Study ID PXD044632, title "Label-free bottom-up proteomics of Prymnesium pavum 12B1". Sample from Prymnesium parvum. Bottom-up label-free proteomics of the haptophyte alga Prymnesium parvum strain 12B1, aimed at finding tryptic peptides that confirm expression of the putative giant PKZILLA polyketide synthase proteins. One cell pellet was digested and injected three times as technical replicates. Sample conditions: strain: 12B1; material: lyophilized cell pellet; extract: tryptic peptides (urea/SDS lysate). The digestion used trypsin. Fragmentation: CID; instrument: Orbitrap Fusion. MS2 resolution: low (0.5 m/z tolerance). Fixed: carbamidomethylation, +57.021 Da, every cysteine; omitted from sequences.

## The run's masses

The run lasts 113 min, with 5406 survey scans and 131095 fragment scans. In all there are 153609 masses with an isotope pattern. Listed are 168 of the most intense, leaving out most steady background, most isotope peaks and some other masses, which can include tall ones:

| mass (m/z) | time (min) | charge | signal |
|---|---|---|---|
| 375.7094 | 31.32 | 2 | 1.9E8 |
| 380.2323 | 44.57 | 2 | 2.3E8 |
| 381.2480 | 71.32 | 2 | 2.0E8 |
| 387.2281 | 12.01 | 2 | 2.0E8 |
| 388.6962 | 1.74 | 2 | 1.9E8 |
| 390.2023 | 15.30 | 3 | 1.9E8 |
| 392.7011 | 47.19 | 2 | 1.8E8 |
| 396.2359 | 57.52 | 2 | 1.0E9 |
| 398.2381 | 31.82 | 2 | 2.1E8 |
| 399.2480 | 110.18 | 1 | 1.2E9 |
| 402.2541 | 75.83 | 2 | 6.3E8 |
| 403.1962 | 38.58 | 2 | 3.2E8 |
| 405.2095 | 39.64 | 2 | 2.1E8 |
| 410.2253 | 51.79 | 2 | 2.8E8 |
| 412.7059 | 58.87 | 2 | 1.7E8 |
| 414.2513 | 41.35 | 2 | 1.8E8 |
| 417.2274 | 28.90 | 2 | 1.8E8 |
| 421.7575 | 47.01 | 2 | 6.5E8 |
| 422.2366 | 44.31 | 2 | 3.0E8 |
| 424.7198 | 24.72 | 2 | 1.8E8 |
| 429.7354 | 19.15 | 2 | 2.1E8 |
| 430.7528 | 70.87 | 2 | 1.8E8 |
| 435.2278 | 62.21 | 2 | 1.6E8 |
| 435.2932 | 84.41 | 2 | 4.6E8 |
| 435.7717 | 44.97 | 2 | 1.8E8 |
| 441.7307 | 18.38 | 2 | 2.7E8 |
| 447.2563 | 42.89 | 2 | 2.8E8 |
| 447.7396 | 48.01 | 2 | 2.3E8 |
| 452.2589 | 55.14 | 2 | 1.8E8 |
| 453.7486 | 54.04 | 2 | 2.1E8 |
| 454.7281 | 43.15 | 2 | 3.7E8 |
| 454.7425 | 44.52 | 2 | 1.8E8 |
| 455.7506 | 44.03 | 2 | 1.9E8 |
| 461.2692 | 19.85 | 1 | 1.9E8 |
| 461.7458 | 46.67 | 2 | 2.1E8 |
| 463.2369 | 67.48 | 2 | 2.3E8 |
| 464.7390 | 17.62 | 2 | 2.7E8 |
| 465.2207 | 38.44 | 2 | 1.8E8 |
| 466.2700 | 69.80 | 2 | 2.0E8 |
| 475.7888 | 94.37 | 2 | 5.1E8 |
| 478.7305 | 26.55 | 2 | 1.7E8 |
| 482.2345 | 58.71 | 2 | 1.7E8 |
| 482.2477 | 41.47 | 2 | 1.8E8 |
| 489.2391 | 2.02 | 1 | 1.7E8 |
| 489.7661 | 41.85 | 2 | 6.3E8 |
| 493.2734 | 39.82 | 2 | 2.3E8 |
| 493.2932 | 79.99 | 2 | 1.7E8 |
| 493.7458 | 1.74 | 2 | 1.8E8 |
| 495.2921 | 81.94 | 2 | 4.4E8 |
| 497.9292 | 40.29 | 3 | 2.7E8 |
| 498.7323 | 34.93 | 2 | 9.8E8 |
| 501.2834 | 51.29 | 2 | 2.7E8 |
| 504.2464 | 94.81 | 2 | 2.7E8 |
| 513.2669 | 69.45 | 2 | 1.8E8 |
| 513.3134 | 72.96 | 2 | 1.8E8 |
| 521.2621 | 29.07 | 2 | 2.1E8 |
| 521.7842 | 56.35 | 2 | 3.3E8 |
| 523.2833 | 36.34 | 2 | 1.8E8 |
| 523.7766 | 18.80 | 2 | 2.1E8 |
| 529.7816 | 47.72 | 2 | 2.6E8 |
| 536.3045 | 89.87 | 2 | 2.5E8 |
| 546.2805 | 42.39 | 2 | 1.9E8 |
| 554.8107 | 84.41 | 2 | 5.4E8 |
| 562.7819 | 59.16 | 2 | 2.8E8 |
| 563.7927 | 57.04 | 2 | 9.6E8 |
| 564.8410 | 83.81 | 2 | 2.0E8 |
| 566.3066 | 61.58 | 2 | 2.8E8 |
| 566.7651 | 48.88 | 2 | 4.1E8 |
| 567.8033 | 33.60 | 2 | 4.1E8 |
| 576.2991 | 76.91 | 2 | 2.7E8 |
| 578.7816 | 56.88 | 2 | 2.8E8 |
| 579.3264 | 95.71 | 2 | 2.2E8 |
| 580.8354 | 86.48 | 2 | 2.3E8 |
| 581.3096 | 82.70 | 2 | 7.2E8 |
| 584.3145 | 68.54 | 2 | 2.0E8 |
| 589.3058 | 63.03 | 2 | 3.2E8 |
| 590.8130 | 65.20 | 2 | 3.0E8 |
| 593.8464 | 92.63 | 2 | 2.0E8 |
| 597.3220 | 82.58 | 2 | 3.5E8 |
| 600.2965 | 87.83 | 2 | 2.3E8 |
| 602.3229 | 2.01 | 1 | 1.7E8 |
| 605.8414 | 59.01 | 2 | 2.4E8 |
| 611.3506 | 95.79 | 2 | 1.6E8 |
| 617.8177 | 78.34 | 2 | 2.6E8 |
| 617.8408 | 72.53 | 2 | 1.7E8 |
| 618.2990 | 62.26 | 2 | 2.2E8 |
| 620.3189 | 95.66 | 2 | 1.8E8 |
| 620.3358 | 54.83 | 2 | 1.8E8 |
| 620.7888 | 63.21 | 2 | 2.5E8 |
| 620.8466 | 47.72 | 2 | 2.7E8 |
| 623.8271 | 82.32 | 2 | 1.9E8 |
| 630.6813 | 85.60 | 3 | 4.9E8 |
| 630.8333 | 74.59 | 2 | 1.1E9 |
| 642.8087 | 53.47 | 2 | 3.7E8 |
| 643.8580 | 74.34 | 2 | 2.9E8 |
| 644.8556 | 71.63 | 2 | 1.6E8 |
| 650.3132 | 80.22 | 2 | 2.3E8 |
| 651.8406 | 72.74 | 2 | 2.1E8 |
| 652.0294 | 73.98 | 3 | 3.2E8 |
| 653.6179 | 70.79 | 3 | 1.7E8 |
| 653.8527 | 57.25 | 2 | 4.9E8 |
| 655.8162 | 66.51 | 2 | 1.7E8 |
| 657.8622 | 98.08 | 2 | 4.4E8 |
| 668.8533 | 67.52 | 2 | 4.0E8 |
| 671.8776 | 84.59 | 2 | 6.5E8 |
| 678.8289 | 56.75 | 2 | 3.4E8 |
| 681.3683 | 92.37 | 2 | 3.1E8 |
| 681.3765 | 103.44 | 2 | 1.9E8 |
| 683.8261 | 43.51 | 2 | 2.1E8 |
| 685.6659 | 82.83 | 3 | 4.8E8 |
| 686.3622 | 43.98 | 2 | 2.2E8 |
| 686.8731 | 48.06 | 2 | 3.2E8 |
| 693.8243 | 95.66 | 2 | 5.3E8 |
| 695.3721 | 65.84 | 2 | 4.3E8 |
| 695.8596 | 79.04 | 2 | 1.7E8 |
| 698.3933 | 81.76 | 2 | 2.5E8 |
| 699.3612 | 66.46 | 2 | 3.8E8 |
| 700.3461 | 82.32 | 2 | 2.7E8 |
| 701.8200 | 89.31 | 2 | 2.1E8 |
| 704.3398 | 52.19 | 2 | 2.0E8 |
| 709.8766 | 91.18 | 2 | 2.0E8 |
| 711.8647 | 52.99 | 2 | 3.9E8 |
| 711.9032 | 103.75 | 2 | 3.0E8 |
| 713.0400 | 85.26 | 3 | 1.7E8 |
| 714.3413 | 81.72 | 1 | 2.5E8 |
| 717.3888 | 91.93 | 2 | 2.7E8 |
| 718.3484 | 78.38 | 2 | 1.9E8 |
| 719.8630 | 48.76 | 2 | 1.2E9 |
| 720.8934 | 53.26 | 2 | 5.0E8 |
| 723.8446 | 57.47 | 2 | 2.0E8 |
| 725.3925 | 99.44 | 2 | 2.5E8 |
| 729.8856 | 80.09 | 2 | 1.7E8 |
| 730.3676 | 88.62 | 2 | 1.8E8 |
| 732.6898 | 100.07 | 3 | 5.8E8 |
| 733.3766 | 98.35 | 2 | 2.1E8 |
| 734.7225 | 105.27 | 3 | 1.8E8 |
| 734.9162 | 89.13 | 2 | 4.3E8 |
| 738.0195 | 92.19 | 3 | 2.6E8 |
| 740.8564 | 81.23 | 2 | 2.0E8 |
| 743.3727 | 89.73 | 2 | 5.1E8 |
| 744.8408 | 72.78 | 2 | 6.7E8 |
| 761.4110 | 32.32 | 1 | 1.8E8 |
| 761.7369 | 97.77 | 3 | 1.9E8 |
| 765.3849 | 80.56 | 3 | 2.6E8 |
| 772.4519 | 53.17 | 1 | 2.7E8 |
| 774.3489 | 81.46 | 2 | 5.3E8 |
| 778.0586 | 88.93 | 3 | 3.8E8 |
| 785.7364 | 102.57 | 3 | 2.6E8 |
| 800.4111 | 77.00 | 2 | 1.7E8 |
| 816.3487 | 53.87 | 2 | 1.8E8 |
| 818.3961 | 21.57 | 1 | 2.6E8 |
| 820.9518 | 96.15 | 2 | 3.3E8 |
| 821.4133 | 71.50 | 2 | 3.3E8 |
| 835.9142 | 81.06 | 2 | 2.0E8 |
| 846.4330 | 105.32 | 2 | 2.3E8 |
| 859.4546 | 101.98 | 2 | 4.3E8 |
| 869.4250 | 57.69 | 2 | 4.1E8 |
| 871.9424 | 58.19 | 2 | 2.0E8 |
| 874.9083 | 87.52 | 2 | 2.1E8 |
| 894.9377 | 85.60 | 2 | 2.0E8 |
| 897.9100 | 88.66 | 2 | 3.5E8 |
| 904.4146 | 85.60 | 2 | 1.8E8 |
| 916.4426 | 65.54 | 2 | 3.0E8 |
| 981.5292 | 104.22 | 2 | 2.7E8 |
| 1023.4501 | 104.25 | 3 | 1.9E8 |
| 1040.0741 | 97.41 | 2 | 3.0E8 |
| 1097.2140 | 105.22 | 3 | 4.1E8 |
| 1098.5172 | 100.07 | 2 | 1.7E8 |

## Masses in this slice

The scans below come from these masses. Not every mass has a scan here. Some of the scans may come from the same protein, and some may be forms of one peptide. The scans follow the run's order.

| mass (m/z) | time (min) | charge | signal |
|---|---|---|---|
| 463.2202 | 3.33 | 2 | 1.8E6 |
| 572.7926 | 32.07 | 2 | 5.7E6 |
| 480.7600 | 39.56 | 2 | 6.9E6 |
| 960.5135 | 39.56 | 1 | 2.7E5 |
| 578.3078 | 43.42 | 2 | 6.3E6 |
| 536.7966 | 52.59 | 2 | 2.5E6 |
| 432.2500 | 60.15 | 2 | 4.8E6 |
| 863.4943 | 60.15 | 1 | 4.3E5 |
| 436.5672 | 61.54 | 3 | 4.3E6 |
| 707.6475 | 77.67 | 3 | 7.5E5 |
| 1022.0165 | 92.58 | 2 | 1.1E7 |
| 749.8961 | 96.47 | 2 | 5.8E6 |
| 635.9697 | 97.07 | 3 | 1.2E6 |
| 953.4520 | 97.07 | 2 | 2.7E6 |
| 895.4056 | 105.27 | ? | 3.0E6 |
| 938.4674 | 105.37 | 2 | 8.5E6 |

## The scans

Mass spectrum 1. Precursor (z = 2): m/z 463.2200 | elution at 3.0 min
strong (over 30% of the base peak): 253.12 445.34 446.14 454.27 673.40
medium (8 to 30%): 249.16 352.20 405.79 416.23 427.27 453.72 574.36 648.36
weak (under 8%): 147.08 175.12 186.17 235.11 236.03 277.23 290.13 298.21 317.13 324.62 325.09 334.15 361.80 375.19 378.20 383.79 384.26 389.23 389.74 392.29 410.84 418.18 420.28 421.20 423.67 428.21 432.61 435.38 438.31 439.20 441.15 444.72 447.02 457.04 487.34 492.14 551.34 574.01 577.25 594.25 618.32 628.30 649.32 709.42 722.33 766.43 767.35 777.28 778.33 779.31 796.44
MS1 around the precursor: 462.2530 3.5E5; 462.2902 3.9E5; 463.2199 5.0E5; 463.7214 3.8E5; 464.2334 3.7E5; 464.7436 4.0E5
Sequence: DHVSAPGDK
Match confidence: confident
Lower-ranked matches: none
Peak labels: y1 147.08, y4 416.23, y5 487.34, y6 574.36, y7 673.40, y8^2 405.79, b2 253.12, b3 352.20, b2-H2O 235.11, b3-H2O 334.15, b4-H2O 421.20, precursor-H2O^2 454.27

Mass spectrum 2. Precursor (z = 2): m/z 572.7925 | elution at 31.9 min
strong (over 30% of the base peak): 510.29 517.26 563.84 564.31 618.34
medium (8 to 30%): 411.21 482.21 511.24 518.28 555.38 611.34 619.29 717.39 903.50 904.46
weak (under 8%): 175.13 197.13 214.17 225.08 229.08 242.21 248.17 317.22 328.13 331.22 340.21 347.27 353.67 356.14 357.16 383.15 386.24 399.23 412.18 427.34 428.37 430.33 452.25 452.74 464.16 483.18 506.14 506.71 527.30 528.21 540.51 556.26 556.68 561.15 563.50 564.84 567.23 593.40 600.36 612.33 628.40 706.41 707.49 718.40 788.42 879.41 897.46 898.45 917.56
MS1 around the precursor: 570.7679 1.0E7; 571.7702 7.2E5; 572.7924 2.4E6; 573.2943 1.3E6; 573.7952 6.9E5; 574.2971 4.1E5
Sequence: QIDAVTPGDTK
Match confidence: confident
Lower-ranked matches: none
Peak labels: y2 248.17, y5 517.26, y6 618.34, y7 717.39, y8 788.42, y9 903.50, y9^2 452.25, b2 242.21, b5 527.30, b6 628.40, b9 897.46, b3-NH3 340.21, b4-NH3 411.21, b5-NH3 510.29, b6-NH3 611.34, b9-H2O 879.41, a2 214.17, precursor-H2O^2 563.84, b4-NH3+i 412.18, b5-NH3+i 511.24, y5+i 518.28, b5+i 528.21, b6-NH3+i 612.33, y6+i 619.29, y7+i 718.40, b9+i 898.45, y9+i 904.46

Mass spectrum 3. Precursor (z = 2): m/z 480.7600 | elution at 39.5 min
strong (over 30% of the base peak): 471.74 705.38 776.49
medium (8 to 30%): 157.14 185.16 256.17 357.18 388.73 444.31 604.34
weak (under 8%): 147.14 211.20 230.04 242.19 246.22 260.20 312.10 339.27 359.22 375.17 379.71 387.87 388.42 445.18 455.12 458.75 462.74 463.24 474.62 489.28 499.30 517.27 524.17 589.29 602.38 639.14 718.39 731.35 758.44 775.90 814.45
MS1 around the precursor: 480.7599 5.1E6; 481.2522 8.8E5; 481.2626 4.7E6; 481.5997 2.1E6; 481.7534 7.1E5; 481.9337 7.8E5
Sequence: ALATCPSLK
Match confidence: confident
Lower-ranked matches: none
Peak labels: y1 147.14, y2 260.20, y4 444.31, y5 604.34, y6 705.38, y7 776.49, y7^2 388.73, b2 185.16, b3 256.17, b4 357.18, b5 517.27, b8 814.45, y7-H2O 758.44, y7-H2O^2 379.71, b5-H2O 499.30, a2 157.14, a5 489.28, precursor-H2O^2 471.74

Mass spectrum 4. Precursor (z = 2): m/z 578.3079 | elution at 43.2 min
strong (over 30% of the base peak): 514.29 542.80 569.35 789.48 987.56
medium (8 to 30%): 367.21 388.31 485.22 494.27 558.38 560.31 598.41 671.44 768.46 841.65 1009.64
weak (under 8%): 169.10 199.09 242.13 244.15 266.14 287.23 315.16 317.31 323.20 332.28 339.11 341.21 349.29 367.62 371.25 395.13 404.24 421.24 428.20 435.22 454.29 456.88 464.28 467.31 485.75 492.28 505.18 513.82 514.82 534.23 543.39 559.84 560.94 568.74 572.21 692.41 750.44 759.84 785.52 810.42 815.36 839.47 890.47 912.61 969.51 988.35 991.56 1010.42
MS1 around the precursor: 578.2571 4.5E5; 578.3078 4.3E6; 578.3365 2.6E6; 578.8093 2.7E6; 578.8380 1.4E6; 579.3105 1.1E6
Sequence: APPTPGTYPVR
Match confidence: confident
Lower-ranked matches: none
Peak labels: y3 371.25, y4 534.23, y6 692.41, y7 789.48, y8 890.47, y9 987.56, y9^2 494.27, y10^2 542.80, b2 169.10, b3 266.14, b4 367.21, b5 464.28, b8 785.52, y9-H2O 969.51, y9-H2O^2 485.22, b4-H2O 349.29, precursor-H2O^2 569.35

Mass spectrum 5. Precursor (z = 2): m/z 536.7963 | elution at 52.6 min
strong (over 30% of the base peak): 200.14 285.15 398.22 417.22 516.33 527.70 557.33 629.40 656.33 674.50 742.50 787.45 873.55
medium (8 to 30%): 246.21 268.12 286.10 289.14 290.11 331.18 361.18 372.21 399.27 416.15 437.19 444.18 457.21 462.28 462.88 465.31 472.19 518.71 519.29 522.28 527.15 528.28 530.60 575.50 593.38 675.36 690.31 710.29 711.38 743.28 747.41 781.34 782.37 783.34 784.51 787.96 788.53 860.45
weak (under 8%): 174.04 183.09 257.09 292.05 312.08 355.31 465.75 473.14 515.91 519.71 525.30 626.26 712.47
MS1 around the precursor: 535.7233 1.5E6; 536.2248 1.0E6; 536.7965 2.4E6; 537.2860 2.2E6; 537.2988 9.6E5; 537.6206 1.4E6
Sequence: AQMLLVQNR
Match confidence: confident
Lower-ranked matches: none
Peak labels: y2 289.14, y3 417.22, y4 516.33, y5 629.40, y6 742.50, y7 873.55, b2 200.14, b3 331.18, b4 444.18, b5 557.33, b6 656.33, b2-NH3 183.09, precursor-H2O^2 527.70

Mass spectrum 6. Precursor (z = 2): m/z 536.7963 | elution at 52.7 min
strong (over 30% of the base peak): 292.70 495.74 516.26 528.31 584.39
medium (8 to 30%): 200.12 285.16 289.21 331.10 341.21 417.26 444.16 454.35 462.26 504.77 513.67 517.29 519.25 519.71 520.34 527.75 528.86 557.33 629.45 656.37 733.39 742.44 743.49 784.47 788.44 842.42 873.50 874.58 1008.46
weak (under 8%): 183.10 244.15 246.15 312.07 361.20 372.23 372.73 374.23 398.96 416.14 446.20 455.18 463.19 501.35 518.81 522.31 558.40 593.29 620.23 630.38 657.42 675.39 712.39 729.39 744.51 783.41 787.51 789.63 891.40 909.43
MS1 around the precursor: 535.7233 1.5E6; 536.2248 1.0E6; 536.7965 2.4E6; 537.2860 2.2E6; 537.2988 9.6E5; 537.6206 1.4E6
Same precursor as scan 5 and at about the same time. The peaks in common include scan 5's b5, b6, y2, y3, y4, y5, y6 and y7.
Sequence: AQMLLVQNR
Match confidence: confident
Lower-ranked matches: none
Peak labels: y2 289.21, y3 417.26, y4 516.26, y5 629.45, y6 742.44, y7 873.50, y8^2 501.35, b2 200.12, b3 331.10, b4 444.16, b5 557.33, b6 656.37, b7 784.47, b2-NH3 183.10, precursor-H2O^2 527.75, y4+i 517.29, b5+i 558.40, y5+i 630.38, b6+i 657.42, y7+i 874.58

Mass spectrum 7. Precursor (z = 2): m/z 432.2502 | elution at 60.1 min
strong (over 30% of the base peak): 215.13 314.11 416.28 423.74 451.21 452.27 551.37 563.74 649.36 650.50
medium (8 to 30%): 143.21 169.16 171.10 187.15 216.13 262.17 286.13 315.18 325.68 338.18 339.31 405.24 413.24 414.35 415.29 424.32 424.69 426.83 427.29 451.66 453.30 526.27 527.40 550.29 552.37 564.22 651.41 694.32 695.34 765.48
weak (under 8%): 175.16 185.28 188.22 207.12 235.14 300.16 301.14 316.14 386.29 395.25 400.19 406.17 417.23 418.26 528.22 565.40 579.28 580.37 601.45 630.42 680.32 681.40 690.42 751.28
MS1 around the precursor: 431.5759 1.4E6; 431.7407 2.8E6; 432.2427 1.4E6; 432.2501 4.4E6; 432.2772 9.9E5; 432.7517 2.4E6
Sequence: VDVVLYR
Match confidence: confident
Lower-ranked matches: none
Peak labels: y1 175.16, y2 338.18, y3 451.21, y4 550.29, y5 649.36, b2 215.13, b3 314.11, b4 413.24, b5 526.27, b4-H2O 395.25, a2 187.15, a3 286.13

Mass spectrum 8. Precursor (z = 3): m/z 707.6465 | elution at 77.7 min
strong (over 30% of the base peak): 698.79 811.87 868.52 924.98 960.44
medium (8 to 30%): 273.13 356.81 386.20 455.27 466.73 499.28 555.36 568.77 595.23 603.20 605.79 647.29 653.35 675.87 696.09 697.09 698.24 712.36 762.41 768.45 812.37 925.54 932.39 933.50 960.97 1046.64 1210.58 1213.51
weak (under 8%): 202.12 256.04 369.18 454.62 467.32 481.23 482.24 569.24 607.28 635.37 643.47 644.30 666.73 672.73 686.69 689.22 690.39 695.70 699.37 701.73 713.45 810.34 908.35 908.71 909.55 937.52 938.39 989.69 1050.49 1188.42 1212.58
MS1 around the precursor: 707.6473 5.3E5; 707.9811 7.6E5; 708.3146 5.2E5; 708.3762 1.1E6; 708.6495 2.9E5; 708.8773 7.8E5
Sequence: NSALISCGLWSHTEEECK
Match confidence: fairly confident
Lower-ranked matches: none
Peak labels: y7 932.39, y7^2 466.73, y9^2 603.20, y12^2 768.45, y13^2 811.87, y14^2 868.52, y15^2 924.98, y16^2 960.44, b2 202.12, b3 273.13, b4 386.20, b5 499.28, b11^2 595.23, y9-NH3 1188.42, b3-NH3 256.04, b4-NH3 369.18, b5-H2O 481.23, b6-NH3 569.24, precursor-H2O^3 701.73, y7+i 933.50

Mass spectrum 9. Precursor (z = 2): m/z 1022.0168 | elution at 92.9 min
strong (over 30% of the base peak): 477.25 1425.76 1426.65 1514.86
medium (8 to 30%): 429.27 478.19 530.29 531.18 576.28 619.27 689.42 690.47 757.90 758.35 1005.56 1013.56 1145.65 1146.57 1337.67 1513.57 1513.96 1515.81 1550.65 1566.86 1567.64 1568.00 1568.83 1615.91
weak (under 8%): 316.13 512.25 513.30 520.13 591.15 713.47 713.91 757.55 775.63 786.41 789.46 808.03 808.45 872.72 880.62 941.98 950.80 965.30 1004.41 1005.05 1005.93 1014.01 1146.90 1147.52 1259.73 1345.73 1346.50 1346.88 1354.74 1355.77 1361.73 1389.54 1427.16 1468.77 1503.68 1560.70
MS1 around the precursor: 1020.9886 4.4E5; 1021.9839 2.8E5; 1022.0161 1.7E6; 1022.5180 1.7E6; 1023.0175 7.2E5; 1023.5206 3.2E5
Sequence: unidentified

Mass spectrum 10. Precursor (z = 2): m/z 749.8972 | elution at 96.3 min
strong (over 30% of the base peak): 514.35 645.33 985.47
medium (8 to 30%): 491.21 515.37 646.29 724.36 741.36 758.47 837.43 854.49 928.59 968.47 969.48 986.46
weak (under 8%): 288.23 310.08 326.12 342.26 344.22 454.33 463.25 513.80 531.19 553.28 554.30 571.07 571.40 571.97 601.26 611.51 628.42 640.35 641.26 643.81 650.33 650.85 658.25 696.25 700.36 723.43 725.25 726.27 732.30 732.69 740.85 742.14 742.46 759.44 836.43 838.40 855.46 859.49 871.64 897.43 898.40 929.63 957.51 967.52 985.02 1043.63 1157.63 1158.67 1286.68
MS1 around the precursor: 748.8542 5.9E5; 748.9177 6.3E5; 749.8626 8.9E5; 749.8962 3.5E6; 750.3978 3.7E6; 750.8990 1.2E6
Sequence: VLENDGLLMPELR
Match confidence: confident
Lower-ranked matches: none
Peak labels: y2 288.23, y4 514.35, y5 645.33, y6 758.47, y7 871.64, y8 928.59, y9 1043.63, y10 1157.63, y11 1286.68, y11^2 643.81, b3 342.26, b5 571.40, b7 741.36, b8 854.49, b9 985.47, b5-H2O 553.28, b7-H2O 723.43, b7-NH3 724.36, b8-H2O 836.43, b8-NH3 837.43, b9-H2O 967.52, b9-NH3 968.47, a9 957.51, precursor-H2O^2 740.85, y4+i 515.37, y5+i 646.29, b7-NH3+i 725.25, y6+i 759.44, b8-NH3+i 838.40, b8+i 855.46, y8+i 929.63, b9-NH3+i 969.48, b9+i 986.46, y10+i 1158.67

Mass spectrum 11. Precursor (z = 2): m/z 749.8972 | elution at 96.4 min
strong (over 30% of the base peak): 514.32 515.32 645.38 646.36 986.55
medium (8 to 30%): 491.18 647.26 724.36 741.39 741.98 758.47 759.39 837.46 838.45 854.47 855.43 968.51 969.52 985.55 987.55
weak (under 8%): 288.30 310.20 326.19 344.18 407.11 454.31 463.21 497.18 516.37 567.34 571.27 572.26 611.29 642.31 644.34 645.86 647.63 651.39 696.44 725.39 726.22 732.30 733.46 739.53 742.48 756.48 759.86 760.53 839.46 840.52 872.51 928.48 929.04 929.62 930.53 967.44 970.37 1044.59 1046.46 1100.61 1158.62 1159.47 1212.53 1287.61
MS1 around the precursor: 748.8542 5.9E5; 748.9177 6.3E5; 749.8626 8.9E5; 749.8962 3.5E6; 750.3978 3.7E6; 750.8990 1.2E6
Same precursor as scan 10 and at about the same time. Recurring here: that scan's b5, b8, b9, y2, y4, y5, y6 and y8.
Sequence: VLENDGLLMPELR
Match confidence: fairly confident
Lower-ranked matches: none
Peak labels: y2 288.30, y4 514.32, y5 645.38, y6 758.47, y8 928.48, b5 571.27, b8 854.47, b9 985.55, b6-NH3 611.29, b7-NH3 724.36, b8-NH3 837.46, b9-H2O 967.44, b9-NH3 968.51

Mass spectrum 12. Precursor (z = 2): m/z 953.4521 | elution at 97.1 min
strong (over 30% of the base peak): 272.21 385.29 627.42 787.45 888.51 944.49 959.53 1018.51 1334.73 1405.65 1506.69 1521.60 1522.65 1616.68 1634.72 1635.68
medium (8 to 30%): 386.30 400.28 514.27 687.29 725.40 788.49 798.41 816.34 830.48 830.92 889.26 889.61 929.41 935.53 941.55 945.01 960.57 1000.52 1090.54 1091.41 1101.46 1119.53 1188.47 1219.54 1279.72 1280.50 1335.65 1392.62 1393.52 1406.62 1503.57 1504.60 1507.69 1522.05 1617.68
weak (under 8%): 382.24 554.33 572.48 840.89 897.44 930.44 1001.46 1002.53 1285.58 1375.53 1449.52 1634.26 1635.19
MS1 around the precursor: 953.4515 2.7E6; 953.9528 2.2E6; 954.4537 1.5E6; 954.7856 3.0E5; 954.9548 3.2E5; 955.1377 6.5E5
Sequence: SAGALTADEMATCLELPR
Match confidence: confident
Lower-ranked matches: none
Peak labels: y2 272.21, y3 385.29, y4 514.27, y5 627.42, y6 787.45, y7 888.51, y8 959.53, y9 1090.54, y10 1219.54, y11 1334.73, y12 1405.65, y13 1506.69, b5 400.28, b7 572.48, b8 687.29, b9 816.34, b11 1018.51, b12 1119.53, b14 1392.62, b15 1521.60, b16 1634.72, y8-H2O 941.55, b5-H2O 382.24, b7-H2O 554.33, b9-H2O 798.41, b10-H2O 929.41, b11-H2O 1000.52, b12-H2O 1101.46, b14-NH3 1375.53, b16-H2O 1616.68, precursor-H2O^2 944.49, y3+i 386.30, y6+i 788.49, y8+i 960.57, y9+i 1091.41, y11+i 1335.65, b14+i 1393.52, y12+i 1406.62, y13+i 1507.69, b16-H2O+i 1617.68

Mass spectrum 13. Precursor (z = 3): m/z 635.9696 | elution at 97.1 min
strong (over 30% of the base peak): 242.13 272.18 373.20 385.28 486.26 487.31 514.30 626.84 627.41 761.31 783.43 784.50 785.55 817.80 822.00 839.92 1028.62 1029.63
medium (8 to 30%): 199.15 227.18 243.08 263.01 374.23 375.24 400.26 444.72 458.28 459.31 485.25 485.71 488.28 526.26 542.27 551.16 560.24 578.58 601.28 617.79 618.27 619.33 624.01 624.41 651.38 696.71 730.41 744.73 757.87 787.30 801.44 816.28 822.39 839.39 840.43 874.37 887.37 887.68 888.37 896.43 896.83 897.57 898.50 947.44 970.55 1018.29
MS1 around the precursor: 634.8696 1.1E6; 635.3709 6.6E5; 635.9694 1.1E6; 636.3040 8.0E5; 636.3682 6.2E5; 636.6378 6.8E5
Same neutral mass as scan 12, in a different charge state and at about the same time. Recurring here: scan 12's b5, y2, y3, y4, y5 and y6.
Sequence: SAGALTADEMATCLELPR
Match confidence: confident
Lower-ranked matches: none
Peak labels: y2 272.18, y3 385.28, y4 514.30, y5 627.41, y6 787.30, y7^2 444.72, y16^2 874.37, b5 400.26, b10 947.44, b12^2 560.24, b15^2 761.31, b16^2 817.80

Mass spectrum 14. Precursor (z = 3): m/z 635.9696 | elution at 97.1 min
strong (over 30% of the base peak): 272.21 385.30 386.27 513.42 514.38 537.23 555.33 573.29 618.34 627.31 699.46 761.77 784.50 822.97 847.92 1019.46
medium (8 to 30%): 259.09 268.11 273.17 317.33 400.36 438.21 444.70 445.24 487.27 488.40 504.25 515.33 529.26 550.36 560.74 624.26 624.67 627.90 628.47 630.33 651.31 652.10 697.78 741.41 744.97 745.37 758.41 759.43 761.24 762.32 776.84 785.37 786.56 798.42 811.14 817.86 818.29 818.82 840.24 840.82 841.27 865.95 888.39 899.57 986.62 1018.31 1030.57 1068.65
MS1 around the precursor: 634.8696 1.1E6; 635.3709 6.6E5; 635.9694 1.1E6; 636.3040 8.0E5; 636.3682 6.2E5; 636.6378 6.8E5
The same precursor as scan 13 and at about the same time. Shared peaks include scan 13's b15^2, b16^2, y2, y3, y4 and y5.
Sequence: SAGALTADEMATCLELPR
Match confidence: fairly confident
Lower-ranked matches: none
Peak labels: y2 272.21, y3 385.30, y4 514.38, y5 627.31, y7 888.39, b11 1018.31, b15^2 761.77, b16^2 817.86, precursor-H2O^3 630.33, y3+i 386.27, y4+i 515.33

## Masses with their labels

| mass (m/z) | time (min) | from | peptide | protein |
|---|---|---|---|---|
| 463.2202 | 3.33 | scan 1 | DHVSAPGDK | SEC63 domain-containing protein (A0AB34K2R6) |
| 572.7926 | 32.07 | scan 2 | QIDAVTPGDTK | SEC63 domain-containing protein (A0AB34K2R6) |
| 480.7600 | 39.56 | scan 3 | ALATCPSLK | SEC63 domain-containing protein (A0AB34K2R6) |
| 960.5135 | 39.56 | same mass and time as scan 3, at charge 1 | ALATCPSLK | SEC63 domain-containing protein (A0AB34K2R6) |
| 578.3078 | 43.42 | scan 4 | APPTPGTYPVR | SEC63 domain-containing protein (A0AB34K2R6) |
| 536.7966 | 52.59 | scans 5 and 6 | AQMLLVQNR | SEC63 domain-containing protein (A0AB34K2R6) |
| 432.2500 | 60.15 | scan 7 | VDVVLYR | SEC63 domain-containing protein (A0AB34K2R6) |
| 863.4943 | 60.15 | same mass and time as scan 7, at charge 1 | VDVVLYR | SEC63 domain-containing protein (A0AB34K2R6) |
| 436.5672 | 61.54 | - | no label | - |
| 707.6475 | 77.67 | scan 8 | NSALISCGLWSHTEEECK | SEC63 domain-containing protein (A0AB34K2R6) |
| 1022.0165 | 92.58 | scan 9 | no label | - |
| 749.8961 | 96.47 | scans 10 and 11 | VLENDGLLMPELR | SEC63 domain-containing protein (A0AB34K2R6) |
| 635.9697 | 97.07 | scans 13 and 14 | SAGALTADEMATCLELPR | SEC63 domain-containing protein (A0AB34K2R6) |
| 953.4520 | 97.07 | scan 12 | SAGALTADEMATCLELPR | SEC63 domain-containing protein (A0AB34K2R6) |
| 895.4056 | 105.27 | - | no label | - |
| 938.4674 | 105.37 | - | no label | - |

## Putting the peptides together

- Scans 1, 2, 3, 4, 5, 6, 7, 8, 10, 11, 12, 13 and 14: 9 peptides of SEC63 domain-containing protein (AB1Y20_009660, A0AB34K2R6). These scans cover residues 71-90, 105-122, 168-176, 187-204, 210-222, 245-260 and 318-328 of its 358 residues.